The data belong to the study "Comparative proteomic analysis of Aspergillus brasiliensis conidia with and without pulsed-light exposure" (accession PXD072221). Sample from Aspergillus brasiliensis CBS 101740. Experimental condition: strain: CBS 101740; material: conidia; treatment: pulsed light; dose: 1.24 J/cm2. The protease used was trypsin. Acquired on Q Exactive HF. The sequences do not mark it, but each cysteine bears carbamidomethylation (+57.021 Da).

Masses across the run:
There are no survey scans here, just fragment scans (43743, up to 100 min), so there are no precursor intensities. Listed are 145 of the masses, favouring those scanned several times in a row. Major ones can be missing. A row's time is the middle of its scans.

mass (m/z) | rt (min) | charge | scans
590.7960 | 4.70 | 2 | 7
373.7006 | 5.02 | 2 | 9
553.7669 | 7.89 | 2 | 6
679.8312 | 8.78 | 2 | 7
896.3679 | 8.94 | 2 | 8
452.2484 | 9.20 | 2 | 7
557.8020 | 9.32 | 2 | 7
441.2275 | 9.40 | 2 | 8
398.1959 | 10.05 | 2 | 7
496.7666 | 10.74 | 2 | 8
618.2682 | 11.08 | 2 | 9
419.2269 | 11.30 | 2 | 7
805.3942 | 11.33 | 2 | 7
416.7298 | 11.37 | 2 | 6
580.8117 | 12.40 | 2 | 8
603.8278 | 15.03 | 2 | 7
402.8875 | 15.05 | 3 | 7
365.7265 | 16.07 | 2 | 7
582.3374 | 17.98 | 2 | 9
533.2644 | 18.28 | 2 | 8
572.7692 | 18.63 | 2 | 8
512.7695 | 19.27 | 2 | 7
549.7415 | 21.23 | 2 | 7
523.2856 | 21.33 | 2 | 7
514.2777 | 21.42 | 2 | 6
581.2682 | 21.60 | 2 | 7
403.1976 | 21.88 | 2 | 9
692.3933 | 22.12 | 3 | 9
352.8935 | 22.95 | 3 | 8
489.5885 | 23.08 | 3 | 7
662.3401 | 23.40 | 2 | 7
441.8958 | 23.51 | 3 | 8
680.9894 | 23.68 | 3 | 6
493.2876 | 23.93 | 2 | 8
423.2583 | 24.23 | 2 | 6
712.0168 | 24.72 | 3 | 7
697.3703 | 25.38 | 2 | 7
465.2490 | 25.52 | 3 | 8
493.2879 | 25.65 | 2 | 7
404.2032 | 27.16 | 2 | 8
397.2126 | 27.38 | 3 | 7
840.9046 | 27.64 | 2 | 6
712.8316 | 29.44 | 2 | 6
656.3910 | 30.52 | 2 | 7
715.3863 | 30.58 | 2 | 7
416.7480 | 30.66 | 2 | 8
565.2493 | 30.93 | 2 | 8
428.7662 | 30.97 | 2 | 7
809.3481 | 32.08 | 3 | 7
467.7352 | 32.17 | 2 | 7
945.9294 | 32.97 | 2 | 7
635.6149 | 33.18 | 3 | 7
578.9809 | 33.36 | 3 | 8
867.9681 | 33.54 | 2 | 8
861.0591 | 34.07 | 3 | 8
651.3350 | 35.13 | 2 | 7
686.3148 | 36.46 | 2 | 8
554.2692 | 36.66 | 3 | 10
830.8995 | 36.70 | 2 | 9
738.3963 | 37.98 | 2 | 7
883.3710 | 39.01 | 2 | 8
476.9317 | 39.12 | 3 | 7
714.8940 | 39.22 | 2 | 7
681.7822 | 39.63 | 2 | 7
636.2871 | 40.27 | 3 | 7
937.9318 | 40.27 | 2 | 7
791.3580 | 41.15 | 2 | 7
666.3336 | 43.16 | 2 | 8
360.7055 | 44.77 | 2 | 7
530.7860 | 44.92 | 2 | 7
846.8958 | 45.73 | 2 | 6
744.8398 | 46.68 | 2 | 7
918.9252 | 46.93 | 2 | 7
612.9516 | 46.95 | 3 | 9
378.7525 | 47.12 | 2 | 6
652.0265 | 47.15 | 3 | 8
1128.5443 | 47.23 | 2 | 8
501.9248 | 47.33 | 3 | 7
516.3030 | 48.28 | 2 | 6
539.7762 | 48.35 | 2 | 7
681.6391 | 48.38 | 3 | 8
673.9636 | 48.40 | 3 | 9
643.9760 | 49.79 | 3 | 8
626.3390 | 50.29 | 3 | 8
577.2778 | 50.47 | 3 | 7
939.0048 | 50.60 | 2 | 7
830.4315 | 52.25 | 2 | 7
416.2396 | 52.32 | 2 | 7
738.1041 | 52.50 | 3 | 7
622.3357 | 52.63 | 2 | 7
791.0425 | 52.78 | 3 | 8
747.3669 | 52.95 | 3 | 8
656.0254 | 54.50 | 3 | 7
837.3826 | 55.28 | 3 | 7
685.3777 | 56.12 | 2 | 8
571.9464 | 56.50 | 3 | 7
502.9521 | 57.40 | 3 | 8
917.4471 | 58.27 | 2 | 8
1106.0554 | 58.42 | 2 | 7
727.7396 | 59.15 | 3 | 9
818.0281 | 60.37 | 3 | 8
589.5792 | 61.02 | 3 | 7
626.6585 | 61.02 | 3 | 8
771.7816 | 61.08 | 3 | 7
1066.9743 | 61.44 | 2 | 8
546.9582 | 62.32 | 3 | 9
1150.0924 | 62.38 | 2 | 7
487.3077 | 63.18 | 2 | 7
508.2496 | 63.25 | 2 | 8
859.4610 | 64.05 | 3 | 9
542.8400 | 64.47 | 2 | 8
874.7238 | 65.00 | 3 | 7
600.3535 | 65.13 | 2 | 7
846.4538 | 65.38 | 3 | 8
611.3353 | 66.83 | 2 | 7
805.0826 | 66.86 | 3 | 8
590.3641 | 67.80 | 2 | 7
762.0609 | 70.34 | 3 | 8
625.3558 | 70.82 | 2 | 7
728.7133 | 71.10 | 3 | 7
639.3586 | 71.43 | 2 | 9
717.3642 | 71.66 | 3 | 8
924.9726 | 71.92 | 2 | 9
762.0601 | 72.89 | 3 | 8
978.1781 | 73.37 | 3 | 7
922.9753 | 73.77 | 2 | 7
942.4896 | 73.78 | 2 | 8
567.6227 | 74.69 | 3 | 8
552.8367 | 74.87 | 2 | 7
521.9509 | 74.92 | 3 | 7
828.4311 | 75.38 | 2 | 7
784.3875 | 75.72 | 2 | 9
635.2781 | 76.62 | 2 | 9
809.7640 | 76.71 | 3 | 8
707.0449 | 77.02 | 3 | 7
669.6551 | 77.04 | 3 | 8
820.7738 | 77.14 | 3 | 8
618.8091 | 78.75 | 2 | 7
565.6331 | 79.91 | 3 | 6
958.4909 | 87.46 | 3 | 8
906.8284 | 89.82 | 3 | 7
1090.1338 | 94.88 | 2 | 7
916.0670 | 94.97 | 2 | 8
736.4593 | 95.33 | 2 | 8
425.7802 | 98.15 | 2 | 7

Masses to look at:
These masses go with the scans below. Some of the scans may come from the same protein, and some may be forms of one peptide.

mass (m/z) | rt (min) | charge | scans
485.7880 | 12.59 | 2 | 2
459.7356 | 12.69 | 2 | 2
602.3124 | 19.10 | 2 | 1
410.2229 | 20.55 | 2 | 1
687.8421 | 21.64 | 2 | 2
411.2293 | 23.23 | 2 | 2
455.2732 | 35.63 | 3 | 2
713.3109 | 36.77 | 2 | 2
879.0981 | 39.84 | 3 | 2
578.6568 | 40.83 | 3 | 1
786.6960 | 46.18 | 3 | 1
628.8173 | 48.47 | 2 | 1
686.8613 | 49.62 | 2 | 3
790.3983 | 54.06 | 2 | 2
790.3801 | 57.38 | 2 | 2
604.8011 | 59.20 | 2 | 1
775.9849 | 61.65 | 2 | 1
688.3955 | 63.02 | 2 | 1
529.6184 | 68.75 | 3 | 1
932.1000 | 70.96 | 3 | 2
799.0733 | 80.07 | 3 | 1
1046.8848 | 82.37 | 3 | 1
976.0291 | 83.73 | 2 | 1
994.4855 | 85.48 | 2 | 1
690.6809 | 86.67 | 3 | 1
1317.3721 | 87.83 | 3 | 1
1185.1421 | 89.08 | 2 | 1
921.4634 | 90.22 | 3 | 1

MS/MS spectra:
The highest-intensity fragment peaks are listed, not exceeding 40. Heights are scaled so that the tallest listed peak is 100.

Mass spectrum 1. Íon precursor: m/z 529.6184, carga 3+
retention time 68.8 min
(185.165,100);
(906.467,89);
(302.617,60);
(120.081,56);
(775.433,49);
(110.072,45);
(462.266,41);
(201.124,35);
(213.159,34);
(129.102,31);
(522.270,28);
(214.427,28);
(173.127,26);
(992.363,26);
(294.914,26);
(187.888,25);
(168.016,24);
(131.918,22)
Fragment ions: imm H = 110.072; internal IS-CO = 173.127; a2 = 185.165; internal IS = 201.124; b2 = 213.159; y4 = 462.266; y9^2 = 522.270; y7 = 775.433; y8 = 906.467
Peptide candidates:
- VISLMHMVVDTVSR 90%
Source protein: Glucose-methanol-choline oxidoreductase N-terminal domain-containing protein (ASPBRDRAFT_134278, A0A1L9U9G4)

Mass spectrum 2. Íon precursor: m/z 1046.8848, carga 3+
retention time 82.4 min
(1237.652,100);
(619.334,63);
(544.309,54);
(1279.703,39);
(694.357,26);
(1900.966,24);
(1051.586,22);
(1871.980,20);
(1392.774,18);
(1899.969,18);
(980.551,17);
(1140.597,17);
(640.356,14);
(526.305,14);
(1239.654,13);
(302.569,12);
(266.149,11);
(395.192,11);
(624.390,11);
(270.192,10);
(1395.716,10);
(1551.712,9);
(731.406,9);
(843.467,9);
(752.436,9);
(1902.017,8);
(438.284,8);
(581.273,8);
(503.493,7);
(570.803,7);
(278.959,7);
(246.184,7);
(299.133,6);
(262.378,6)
Fragment ions: no ion series assigned
Peptide candidates: unknown

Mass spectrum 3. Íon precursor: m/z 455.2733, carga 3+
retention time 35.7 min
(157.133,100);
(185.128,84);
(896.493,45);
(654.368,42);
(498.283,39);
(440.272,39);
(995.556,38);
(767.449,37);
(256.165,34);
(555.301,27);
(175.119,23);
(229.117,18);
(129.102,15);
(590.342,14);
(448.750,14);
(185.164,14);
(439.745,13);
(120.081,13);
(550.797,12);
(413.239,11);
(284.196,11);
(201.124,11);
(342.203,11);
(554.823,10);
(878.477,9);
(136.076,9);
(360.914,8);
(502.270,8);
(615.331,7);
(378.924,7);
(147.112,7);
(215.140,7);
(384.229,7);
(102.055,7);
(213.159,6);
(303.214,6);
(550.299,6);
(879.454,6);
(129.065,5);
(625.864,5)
Fragment ions: imm E = 102.055; a2 = 157.133; y1 = 175.119; b2 = 185.128; internal IV-CO = 185.164; internal VE-CO = 201.124; internal IV = 213.159; internal VE = 229.117; b3 = 256.165; internal AIV = 284.196; y2 = 303.214; internal IVE = 342.203; y6^2 = 384.229; internal AIVE = 413.239; y7-H2O^2 = 439.745; y3 = 440.272; y7^2 = 448.750; y8^2 = 498.283; y9^2 = 554.823; y4 = 555.301; y10^2 = 590.342; y11^2 = 625.864; y5 = 654.368; y6 = 767.449; y7-H2O = 878.477; y7 = 896.493; y8 = 995.556
Peptide candidates:
- LAAIVEIVDHKR 99%
Source protein: KOW domain-containing protein (ASPBRDRAFT_77378, A0A1L9UBR2)

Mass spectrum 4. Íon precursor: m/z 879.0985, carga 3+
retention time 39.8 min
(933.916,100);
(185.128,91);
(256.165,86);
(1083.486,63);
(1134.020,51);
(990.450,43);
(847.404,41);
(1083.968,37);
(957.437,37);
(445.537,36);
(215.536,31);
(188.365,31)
Fragment ions: b2 = 185.128; b3 = 256.165; y18^2 = 933.916; y19^2 = 990.450; y21^2 = 1083.486; y22^2 = 1134.020
Peptide candidates:
- LAALTGEISSGPGAQDEEM[Oxidation]KDATVTK 60%
Source protein: PCI domain-containing protein (ASPBRDRAFT_190948, A0A1L9V1I8), if the peptide is right

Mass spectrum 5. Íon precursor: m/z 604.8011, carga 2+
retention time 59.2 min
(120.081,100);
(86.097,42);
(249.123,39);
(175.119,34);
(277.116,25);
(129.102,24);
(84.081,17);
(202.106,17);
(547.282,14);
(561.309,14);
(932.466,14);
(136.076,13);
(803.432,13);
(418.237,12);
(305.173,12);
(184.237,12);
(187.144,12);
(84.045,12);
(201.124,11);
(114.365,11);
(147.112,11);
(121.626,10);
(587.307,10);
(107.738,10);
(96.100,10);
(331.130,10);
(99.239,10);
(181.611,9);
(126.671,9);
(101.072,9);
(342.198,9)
Fragment ions: imm L/I = 86.097; imm F = 120.081; y1 = 175.119; a2 = 249.123; b2 = 277.116; y4 = 561.309; y6 = 803.432; y7 = 932.466
Peptide candidates:
- FEELETWVR 98%
Source protein: Rieske domain-containing protein (ASPBRDRAFT_43625, A0A1L9UKJ0)

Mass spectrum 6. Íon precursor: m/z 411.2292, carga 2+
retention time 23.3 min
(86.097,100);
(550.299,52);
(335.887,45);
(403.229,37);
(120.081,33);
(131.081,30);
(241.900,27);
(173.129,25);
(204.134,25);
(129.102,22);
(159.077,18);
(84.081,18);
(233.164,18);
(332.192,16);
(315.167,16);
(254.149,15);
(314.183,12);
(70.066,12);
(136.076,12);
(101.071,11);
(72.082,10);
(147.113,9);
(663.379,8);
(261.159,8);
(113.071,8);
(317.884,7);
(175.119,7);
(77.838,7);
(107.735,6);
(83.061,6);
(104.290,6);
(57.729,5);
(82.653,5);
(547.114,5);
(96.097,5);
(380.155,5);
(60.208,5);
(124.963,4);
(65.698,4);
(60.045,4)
Fragment ions: imm S = 60.045; imm K-NH3 = 84.081; imm L/I = 86.097; imm Q = 101.071; imm F = 120.081; y1-H2O = 129.102; a2 = 131.081; y1 = 147.113; b2 = 159.077; y2 = 204.134; internal LF-CO = 233.164; b3-H2O = 254.149; internal LF = 261.159; y3-H2O = 314.183; y3-NH3 = 315.167; y3 = 332.192; y4 = 403.229; y5 = 550.299; y6 = 663.379
Peptide candidates:
- ASLFAQGK 99%
Source protein: 60S ribosomal protein L44 (ASPBRDRAFT_186807, A0A1L9U6Z8)

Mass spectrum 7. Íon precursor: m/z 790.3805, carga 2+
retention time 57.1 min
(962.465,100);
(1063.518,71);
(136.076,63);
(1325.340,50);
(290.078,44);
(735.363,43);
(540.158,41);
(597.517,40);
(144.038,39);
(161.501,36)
Fragment ions: b2 = 290.078; y8 = 962.465; y9 = 1063.518
Peptide candidates:
- ECILTPNVNEFSR at M+1 70%
Source protein: ATP-dependent (S)-NAD(P)H-hydrate dehydratase (ASPBRDRAFT_43228, A0A1L9UJJ7), if the peptide is right

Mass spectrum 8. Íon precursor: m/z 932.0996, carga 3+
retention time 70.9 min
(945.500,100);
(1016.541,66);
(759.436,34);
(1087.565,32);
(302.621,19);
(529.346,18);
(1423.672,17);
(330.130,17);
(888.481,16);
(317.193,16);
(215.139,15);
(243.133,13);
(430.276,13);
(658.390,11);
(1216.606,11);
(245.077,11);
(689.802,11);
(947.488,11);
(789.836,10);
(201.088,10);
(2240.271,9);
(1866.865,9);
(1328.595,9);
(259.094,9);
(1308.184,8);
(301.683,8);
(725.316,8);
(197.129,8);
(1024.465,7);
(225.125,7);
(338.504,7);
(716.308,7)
Fragment ions: internal EA = 201.088; a2 = 215.139; b2-H2O = 225.125; b2 = 243.133; internal ED = 245.077; internal EE = 259.094; y3 = 317.193; internal EAE = 330.130; y4 = 430.276; y5 = 529.346; y6 = 658.390; b11^2 = 689.802; b12-H2O^2 = 716.308; b12^2 = 725.316; y7 = 759.436; b13^2 = 789.836; y8 = 888.481; y9 = 945.500; y10 = 1016.541; y11 = 1087.565; y12 = 1216.606
Peptide candidates:
- ELETFQKEEDEAEEAAGETEVLAAR 99%
Source protein: PCI domain-containing protein (ASPBRDRAFT_190948, A0A1L9V1I8)

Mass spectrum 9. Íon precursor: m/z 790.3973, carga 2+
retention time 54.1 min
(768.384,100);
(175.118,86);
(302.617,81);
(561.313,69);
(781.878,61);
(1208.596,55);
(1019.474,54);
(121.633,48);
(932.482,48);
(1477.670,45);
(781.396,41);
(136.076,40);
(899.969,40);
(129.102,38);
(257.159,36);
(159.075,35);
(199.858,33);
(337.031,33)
Compared with scan 5, the neutral mass is about 371.19 Da heavier. The peaks in common include that scan's y1, y4 and y7.
Fragment ions: b2 = 159.075; y1 = 175.118; y2-NH3 = 257.159; y4 = 561.313; prec-H2O^2 = 781.396; prec-NH3^2 = 781.878; y7 = 932.482; b9 = 1019.474; y9 = 1208.596
Peptide candidates:
- TGGRFEELETWVR 90%
Source protein: Rieske domain-containing protein (ASPBRDRAFT_43625, A0A1L9UKJ0)

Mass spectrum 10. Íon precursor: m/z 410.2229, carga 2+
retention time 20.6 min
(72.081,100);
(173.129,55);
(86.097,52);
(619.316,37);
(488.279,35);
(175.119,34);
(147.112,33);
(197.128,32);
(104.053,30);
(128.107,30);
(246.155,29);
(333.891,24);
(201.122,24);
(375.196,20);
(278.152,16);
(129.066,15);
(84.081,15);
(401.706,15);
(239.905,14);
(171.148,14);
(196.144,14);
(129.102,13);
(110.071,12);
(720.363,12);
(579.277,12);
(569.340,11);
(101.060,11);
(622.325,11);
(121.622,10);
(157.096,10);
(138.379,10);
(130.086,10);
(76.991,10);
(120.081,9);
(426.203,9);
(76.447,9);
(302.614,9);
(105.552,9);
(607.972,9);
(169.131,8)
Fragment ions: imm V = 72.081; imm L/I = 86.097; imm M = 104.053; a2 = 173.129; y1 = 175.119; b2 = 201.122; y2 = 246.155; y3 = 375.196; prec-NH3^2 = 401.706; y4 = 488.279; y5 = 619.316; y6 = 720.363
Peptide candidates:
- VTMIEAR 99%
Source protein: Rieske domain-containing protein (ASPBRDRAFT_43625, A0A1L9UKJ0)

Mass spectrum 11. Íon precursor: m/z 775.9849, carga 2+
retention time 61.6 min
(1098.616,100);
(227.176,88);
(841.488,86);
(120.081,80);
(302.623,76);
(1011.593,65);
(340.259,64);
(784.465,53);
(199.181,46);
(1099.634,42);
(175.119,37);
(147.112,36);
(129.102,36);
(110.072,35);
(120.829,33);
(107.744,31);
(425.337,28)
Fragment ions: y1 = 175.119; a2 = 199.181; b2 = 227.176; b3 = 340.259; y7 = 784.465; y8 = 841.488; y10 = 1011.593; y11 = 1098.616
Peptide candidates:
- ILLLSGIGPAAELKR 99%
Source protein: Glucose-methanol-choline oxidoreductase N-terminal domain-containing protein (ASPBRDRAFT_134278, A0A1L9U9G4)

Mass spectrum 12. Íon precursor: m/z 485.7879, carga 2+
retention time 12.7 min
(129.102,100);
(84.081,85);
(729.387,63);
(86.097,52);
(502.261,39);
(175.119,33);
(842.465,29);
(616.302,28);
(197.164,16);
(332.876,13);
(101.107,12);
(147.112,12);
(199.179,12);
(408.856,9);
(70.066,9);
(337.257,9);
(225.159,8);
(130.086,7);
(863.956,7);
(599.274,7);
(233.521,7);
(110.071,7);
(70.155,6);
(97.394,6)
Fragment ions: imm P = 70.066; imm K-NH3 = 84.081; imm L/I = 86.097; a1 = 101.107; y1 = 175.119; b2-NH3 = 225.159; b3-H2O = 337.257; y4 = 502.261; y5-NH3 = 599.274; y5 = 616.302; y6 = 729.387; y7 = 842.465
Peptide candidates:
- KLLNPTER 99%
Source protein: Glucose-methanol-choline oxidoreductase N-terminal domain-containing protein (ASPBRDRAFT_134278, A0A1L9U9G4)

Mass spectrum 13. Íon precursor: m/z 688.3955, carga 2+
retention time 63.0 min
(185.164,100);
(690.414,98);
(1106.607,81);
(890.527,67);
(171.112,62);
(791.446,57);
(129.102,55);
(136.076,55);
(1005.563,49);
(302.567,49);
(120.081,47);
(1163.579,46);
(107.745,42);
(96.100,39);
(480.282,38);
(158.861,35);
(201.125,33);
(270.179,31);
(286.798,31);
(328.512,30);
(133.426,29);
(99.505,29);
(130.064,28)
Fragment ions: y1-H2O = 129.102; imm Y = 136.076; b2 = 171.112; internal VT = 201.125; b3 = 270.179; y4 = 480.282; y6 = 690.414; y8 = 890.527; y9 = 1005.563; y10 = 1106.607
Peptide candidates:
- IGVTDVTPIAYVK 99%
Source protein: Uncharacterized protein (ASPBRDRAFT_57171, A0A1L9UCU3)

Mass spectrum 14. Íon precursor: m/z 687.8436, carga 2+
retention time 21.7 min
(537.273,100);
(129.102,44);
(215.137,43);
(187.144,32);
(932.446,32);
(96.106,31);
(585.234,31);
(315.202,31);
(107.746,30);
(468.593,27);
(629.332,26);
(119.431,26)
Fragment ions: y1-H2O = 129.102; a2 = 187.144; b2 = 215.137; y3 = 315.202; y6 = 629.332; y9 = 932.446
Peptide candidates:
- ITVESTDEANPAK 90%
Source protein: Uncharacterized protein (ASPBRDRAFT_57171, A0A1L9UCU3)

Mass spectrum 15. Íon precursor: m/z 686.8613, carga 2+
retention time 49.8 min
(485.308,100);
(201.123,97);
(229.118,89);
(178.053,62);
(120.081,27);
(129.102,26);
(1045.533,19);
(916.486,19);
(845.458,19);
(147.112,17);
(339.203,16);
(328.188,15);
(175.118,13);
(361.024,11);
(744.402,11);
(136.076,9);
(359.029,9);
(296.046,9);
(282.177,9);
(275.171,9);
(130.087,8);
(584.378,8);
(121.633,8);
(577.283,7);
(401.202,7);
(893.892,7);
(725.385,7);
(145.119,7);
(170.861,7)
Fragment ions: y1-H2O = 129.102; y1-NH3 = 130.087; y1 = 147.112; a2 = 201.123; b2 = 229.118; y2 = 275.171; b3 = 328.188; internal PLQ = 339.203; internal VEAT = 401.202; y4 = 485.308; y5 = 584.378; y6 = 744.402; y7 = 845.458; y8 = 916.486; y9 = 1045.533
Peptide candidates:
- DIVEATCVPLQK 99%
Source protein: Rieske domain-containing protein (ASPBRDRAFT_43625, A0A1L9UKJ0)

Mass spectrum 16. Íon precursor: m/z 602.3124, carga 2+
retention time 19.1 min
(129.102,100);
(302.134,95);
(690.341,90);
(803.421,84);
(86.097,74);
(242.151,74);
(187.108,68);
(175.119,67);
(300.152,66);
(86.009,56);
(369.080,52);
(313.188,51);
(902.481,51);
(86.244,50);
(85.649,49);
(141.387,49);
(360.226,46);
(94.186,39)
Fragment ions: imm L/I = 86.097; y1-H2O = 129.102; b2 = 187.108; b3 = 302.134; y7 = 690.341; y8 = 803.421; y9 = 902.481
Peptide candidates:
- VSDVIEQSGAAK 90%
Source protein: Peptide hydrolase (ASPBRDRAFT_113467, A0A1L9UYU7)

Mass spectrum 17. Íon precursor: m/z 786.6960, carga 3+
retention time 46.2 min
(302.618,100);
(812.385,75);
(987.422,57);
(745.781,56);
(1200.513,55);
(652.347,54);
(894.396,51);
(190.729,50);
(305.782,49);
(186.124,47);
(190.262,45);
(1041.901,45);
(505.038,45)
Fragment ions: y6 = 652.347; y7 = 812.385; y15^2 = 894.396; y16^2 = 987.422; y10 = 1200.513
Peptide candidates:
- GVLNWNDTEKSWDCPVHGSR at M+1 90%
Source protein: Rieske domain-containing protein (ASPBRDRAFT_43625, A0A1L9UKJ0)

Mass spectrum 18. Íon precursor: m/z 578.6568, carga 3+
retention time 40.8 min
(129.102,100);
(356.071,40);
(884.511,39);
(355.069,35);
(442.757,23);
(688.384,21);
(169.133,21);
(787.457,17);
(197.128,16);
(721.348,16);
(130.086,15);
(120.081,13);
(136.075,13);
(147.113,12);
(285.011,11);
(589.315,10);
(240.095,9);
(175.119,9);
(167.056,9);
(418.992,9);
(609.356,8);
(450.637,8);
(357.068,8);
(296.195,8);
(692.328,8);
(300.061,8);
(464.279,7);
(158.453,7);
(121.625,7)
Fragment ions: no ion series assigned
Peptide candidates: unidentified

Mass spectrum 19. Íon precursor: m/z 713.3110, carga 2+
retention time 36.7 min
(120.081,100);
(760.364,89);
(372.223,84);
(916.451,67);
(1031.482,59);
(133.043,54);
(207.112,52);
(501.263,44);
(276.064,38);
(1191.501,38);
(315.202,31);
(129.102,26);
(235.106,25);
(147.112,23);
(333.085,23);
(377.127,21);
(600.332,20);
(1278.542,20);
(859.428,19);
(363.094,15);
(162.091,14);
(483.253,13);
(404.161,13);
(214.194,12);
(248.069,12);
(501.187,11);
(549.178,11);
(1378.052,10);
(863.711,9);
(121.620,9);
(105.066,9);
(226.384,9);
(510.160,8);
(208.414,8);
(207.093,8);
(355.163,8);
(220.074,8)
Fragment ions: imm F = 120.081; y1-H2O = 129.102; imm C(cam) = 133.043; y1 = 147.112; a2 = 207.112; internal SC-CO = 220.074; b2 = 235.106; internal SC = 248.069; internal CD = 276.064; y3 = 315.202; internal CDG = 333.085; internal SCD = 363.094; y4 = 372.223; b3-H2O = 377.127; y5-H2O = 483.253; y5 = 501.263; b4 = 510.160; b5-H2O = 549.178; y6 = 600.332; y7 = 760.364; y8 = 859.428; y9 = 916.451; y10 = 1031.482; y11 = 1191.501; y12 = 1278.542
Peptide candidates:
- FSCDGVCVEGPAK 99%
Source protein: Rieske domain-containing protein (ASPBRDRAFT_43625, A0A1L9UKJ0)

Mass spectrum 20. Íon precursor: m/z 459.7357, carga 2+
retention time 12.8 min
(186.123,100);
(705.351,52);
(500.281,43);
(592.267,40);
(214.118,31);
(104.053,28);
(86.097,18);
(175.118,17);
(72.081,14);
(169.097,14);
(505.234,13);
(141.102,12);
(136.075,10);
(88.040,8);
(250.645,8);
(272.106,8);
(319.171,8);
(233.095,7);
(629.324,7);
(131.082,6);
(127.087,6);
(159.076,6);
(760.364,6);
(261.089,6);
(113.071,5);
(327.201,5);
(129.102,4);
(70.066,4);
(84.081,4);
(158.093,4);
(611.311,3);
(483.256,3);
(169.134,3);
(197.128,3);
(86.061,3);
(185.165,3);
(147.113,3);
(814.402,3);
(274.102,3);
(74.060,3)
Fragment ions: imm V = 72.081; imm L/I = 86.097; y1-NH3 = 158.093; y1 = 175.118; a2 = 186.123; b2 = 214.118; internal SGE = 274.102; y3 = 319.171; b3 = 327.201; y5 = 505.234; y6 = 592.267; y7 = 705.351
Peptide candidates:
- NVLSGESGR 99%
Source protein: Rieske domain-containing protein (ASPBRDRAFT_43625, A0A1L9UKJ0)

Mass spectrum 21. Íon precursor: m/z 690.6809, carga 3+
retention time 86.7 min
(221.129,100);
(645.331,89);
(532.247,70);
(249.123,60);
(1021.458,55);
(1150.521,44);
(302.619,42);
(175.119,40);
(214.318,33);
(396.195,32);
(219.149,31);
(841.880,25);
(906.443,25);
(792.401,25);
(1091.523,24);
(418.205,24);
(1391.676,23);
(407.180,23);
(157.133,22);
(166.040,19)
Fragment ions: y1 = 175.119; a2 = 221.129; b2 = 249.123; b3 = 396.195; y3 = 418.205; y4 = 532.247; y5 = 645.331; y6 = 792.401; y7 = 906.443; y9 = 1150.521
Peptide candidates:
- TFFVALAAVEDNFLNQDR 99%
Source protein: PCI domain-containing protein (ASPBRDRAFT_190948, A0A1L9V1I8)

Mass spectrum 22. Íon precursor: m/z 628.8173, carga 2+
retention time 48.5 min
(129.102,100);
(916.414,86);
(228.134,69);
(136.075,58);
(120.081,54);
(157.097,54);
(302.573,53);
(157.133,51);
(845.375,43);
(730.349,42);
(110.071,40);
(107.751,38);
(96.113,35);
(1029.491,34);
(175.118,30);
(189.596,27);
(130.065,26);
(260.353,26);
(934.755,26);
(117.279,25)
Fragment ions: imm F = 120.081; a2 = 129.102; imm Y = 136.075; b2 = 157.097; y1 = 175.118; b3 = 228.134; y6 = 730.349; y7 = 845.375; y8 = 916.414; y9 = 1029.491
Peptide candidates:
- GVALADSASFYR 99%
Source protein: Uncharacterized protein (ASPBRDRAFT_37619, A0A1L9V373)

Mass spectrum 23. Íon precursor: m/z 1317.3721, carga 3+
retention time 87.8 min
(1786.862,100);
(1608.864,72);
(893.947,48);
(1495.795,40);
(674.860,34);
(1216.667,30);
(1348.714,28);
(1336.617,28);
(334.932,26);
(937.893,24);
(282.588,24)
Fragment ions: b13^2 = 674.860; y18^2 = 893.947; y12 = 1216.667; b13 = 1348.714; b14 = 1495.795; b15 = 1608.864; y18 = 1786.862
Peptide candidates:
- TVVLGAHQDSINLFLPSILAAPGADDDGSGTVTILEALR at M+3 60%
Source protein: Peptide hydrolase (ASPBRDRAFT_113467, A0A1L9UYU7), if the peptide is right

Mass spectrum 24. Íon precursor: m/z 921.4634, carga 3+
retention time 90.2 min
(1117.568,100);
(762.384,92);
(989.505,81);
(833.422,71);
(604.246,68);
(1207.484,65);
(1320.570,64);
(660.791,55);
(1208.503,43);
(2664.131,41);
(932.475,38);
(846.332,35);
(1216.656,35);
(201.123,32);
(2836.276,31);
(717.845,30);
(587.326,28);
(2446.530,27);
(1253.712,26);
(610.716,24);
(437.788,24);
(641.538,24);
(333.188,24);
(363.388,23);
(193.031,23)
Fragment ions: y3 = 333.188; b10^2 = 604.246; b11^2 = 660.791; y7 = 762.384; y8 = 833.422; b7 = 846.332; y9 = 932.475; y10 = 989.505; y12 = 1117.568; b10 = 1207.484; y13 = 1216.656; b11 = 1320.570
Peptide candidates:
- M[Oxidation]HTTTEEVFDIIIVGAGVAGCVLASR 90%
Source protein: Glucose-methanol-choline oxidoreductase N-terminal domain-containing protein (ASPBRDRAFT_134278, A0A1L9U9G4)

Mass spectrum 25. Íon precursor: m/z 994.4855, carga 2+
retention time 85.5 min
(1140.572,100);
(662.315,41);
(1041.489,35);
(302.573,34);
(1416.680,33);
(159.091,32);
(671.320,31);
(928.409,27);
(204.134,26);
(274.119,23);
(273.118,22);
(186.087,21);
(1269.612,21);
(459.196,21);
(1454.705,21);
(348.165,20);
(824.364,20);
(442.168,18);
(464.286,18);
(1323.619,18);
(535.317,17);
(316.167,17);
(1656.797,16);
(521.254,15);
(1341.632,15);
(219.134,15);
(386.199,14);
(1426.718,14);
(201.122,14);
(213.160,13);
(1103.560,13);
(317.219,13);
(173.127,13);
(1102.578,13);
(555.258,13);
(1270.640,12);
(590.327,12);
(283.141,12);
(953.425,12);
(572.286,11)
Fragment ions: imm W = 159.091; internal GQ = 186.087; y2 = 204.134; internal SGQ = 273.118; b2 = 274.119; y3 = 317.219; internal SGQI = 386.199; b4-NH3 = 442.168; b4 = 459.196; y4 = 464.286; y5 = 535.317; b5-NH3 = 555.258; b5 = 572.286; b8-NH3 = 928.409; y10 = 1140.572; y11 = 1269.612; y12 = 1416.680
Peptide candidates:
- WSGQIFEPVDYMAFIGK 99%
Source protein: Rieske domain-containing protein (ASPBRDRAFT_43625, A0A1L9UKJ0)

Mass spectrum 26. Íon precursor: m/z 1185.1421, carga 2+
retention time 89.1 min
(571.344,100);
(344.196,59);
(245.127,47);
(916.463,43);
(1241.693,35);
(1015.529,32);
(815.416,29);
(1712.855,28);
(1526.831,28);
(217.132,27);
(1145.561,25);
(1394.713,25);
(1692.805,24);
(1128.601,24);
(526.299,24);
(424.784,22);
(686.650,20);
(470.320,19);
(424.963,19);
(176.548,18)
Fragment ions: internal PF-CO = 217.132; internal PF = 245.127; internal PFV = 344.196; b5-H2O = 526.299; y5 = 571.344; y7 = 815.416; y8 = 916.463; b10 = 1015.529; b11 = 1128.601; b12 = 1241.693; y14 = 1526.831
Peptide candidates:
- SIPFVLDADGLLLVTEDPDLVK 90%
Source protein: ATP-dependent (S)-NAD(P)H-hydrate dehydratase (ASPBRDRAFT_43228, A0A1L9UJJ7)

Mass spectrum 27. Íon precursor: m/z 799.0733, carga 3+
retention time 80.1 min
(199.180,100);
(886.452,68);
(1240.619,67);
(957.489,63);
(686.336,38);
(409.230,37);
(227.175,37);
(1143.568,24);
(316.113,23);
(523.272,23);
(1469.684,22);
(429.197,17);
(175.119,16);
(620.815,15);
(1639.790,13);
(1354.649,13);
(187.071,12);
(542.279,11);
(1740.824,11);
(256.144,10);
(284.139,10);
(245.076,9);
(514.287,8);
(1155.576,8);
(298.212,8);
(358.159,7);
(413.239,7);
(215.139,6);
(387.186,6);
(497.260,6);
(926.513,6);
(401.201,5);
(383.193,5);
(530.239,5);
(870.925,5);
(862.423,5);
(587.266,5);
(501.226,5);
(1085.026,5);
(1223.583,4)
Fragment ions: y1 = 175.119; internal AD = 187.071; a2 = 199.180; internal IT = 215.139; b2 = 227.175; internal DE = 245.076; internal PW-CO = 256.144; internal PW = 284.139; b3 = 298.212; internal ADE = 316.113; internal DEI = 358.159; internal TGID = 387.186; internal EITG = 401.201; y3 = 409.230; b4 = 413.239; internal IADE = 429.197; a5 = 514.287; y4 = 523.272; b5 = 542.279; y10^2 = 620.815; y5 = 686.336; y15^2 = 870.925; y7 = 886.452; b9 = 926.513; y8 = 957.489; y19^2 = 1085.026; y9 = 1143.568; b11 = 1155.576; y10-NH3 = 1223.583; y10 = 1240.619; y11 = 1354.649; y12 = 1469.684; y14 = 1639.790; y15 = 1740.824
Peptide candidates:
- LIADEITGIDNPWASLYNPHR 99%
Source protein: Rieske domain-containing protein (ASPBRDRAFT_43625, A0A1L9UKJ0)

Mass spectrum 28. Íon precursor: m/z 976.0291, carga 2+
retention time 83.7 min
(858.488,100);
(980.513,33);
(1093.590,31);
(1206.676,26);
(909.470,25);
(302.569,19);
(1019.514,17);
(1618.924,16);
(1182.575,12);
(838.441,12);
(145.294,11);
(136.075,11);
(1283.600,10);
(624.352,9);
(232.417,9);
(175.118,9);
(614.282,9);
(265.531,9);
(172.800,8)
Fragment ions: y1 = 175.118; y8 = 838.441; y17^2 = 858.488; y9 = 909.470; y10 = 980.513; y11 = 1093.590; y12 = 1206.676; y16 = 1618.924
Peptide candidates:
- M[Oxidation]SPPTTLLLAAFAGSSITR at M+1 90%
Source protein: ATP-dependent (S)-NAD(P)H-hydrate dehydratase (ASPBRDRAFT_43228, A0A1L9UJJ7)

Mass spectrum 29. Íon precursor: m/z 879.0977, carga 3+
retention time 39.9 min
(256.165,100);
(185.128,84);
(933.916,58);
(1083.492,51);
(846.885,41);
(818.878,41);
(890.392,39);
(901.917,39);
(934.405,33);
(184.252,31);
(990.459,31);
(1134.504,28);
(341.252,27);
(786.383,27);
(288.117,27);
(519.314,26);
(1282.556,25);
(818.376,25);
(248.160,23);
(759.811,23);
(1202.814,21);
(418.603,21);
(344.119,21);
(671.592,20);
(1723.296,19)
Fragment ions: b2 = 185.128; y2 = 248.160; b3 = 256.165; internal TGE = 288.117; y5 = 519.314; y15^2 = 818.376; y15^2 iso1 = 818.878; y16^2 = 846.885; y17^2 = 890.392; y18-CH4SO^2 = 901.917; y18^2 = 933.916; y19^2 = 990.459; y21^2 = 1083.492
Peptide candidates:
- LAALTGEISSGPGAQDEEM[Oxidation]KDATVTK 90%
Source protein: PCI domain-containing protein (ASPBRDRAFT_190948, A0A1L9V1I8)

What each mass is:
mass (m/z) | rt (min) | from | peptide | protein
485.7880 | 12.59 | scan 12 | KLLNPTER | Glucose-methanol-choline oxidoreductase N-terminal domain-containing protein (A0A1L9U9G4)
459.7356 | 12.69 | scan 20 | NVLSGESGR | Rieske domain-containing protein (A0A1L9UKJ0)
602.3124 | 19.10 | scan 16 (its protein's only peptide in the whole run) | VSDVIEQSGAAK | Peptide hydrolase (A0A1L9UYU7) (rests on one peptide)
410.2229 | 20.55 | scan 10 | VTMIEAR | Rieske domain-containing protein (A0A1L9UKJ0)
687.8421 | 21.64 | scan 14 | ITVESTDEANPAK | Uncharacterized protein (A0A1L9UCU3)
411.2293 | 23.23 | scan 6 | ASLFAQGK | 60S ribosomal protein L44 (A0A1L9U6Z8)
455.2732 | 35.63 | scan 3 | LAAIVEIVDHKR | KOW domain-containing protein (A0A1L9UBR2)
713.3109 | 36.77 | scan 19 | FSCDGVCVEGPAK | Rieske domain-containing protein (A0A1L9UKJ0)
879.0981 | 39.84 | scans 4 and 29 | LAALTGEISSGPGAQDEEM[Oxidation]KDATVTK | PCI domain-containing protein (A0A1L9V1I8)
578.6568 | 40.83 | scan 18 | unassigned | -
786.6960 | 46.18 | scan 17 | GVLNWNDTEKSWDCPVHGSR at M+1 | Rieske domain-containing protein (A0A1L9UKJ0)
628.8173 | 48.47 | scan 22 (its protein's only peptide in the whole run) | GVALADSASFYR | Uncharacterized protein (A0A1L9V373) (rests on one peptide)
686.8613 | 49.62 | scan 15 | DIVEATCVPLQK | Rieske domain-containing protein (A0A1L9UKJ0)
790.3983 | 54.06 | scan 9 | TGGRFEELETWVR | Rieske domain-containing protein (A0A1L9UKJ0)
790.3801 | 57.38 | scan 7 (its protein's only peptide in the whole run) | ECILTPNVNEFSR at M+1 (uncertain) | ATP-dependent (S)-NAD(P)H-hydrate dehydratase (A0A1L9UJJ7), if the peptide is right (rests on one peptide)
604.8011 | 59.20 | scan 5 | FEELETWVR | Rieske domain-containing protein (A0A1L9UKJ0)
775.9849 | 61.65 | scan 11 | ILLLSGIGPAAELKR | Glucose-methanol-choline oxidoreductase N-terminal domain-containing protein (A0A1L9U9G4)
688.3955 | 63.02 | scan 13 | IGVTDVTPIAYVK | Uncharacterized protein (A0A1L9UCU3)
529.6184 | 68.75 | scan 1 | VISLMHMVVDTVSR | Glucose-methanol-choline oxidoreductase N-terminal domain-containing protein (A0A1L9U9G4)
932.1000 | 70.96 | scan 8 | ELETFQKEEDEAEEAAGETEVLAAR | PCI domain-containing protein (A0A1L9V1I8)
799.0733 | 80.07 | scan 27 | LIADEITGIDNPWASLYNPHR | Rieske domain-containing protein (A0A1L9UKJ0)
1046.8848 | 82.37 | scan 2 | unassigned | -
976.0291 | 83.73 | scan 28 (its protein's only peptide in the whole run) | M[Oxidation]SPPTTLLLAAFAGSSITR at M+1 | ATP-dependent (S)-NAD(P)H-hydrate dehydratase (A0A1L9UJJ7) (rests on one peptide)
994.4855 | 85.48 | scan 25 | WSGQIFEPVDYMAFIGK | Rieske domain-containing protein (A0A1L9UKJ0)
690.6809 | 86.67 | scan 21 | TFFVALAAVEDNFLNQDR | PCI domain-containing protein (A0A1L9V1I8)
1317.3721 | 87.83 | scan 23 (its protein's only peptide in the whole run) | TVVLGAHQDSINLFLPSILAAPGADDDGSGTVTILEALR at M+3 (uncertain) | Peptide hydrolase (A0A1L9UYU7), if the peptide is right (rests on one peptide)
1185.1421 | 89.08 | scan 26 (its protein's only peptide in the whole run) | SIPFVLDADGLLLVTEDPDLVK | ATP-dependent (S)-NAD(P)H-hydrate dehydratase (A0A1L9UJJ7) (rests on one peptide)
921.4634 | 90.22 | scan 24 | M[Oxidation]HTTTEEVFDIIIVGAGVAGCVLASR | Glucose-methanol-choline oxidoreductase N-terminal domain-containing protein (A0A1L9U9G4)

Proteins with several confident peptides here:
- Scans 1, 11, 12 and 24: 4 peptides of Glucose-methanol-choline oxidoreductase N-terminal domain-containing protein (ASPBRDRAFT_134278, A0A1L9U9G4). These scans cover residues 1-26, 280-294, 364-371 and 408-421 of its 560 residues.
- Scans 5, 9, 10, 15, 17, 19, 20, 25 and 27: 9 peptides of Rieske domain-containing protein (ASPBRDRAFT_43625, A0A1L9UKJ0). These scans cover residues 64-79, 249-260, 325-337, 350-366, 393-413 and 487-519 of its 539 residues.
- Scans 8, 21 and 29: 3 peptides of PCI domain-containing protein (ASPBRDRAFT_190948, A0A1L9V1I8). These scans cover residues 112-136, 289-314 and 362-379 of its 488 residues. Scan 4 may belong here too.
- Scans 13 and 14: 2 peptides of Uncharacterized protein (ASPBRDRAFT_57171, A0A1L9UCU3). These scans cover residues 300-312 and 480-492 of its 705 residues.
- Scans 26 and 28: 2 peptides of ATP-dependent (S)-NAD(P)H-hydrate dehydratase (ASPBRDRAFT_43228, A0A1L9UJJ7). These scans cover residues 149-170 and 311-329 of its 370 residues. Scan 7 may belong here too.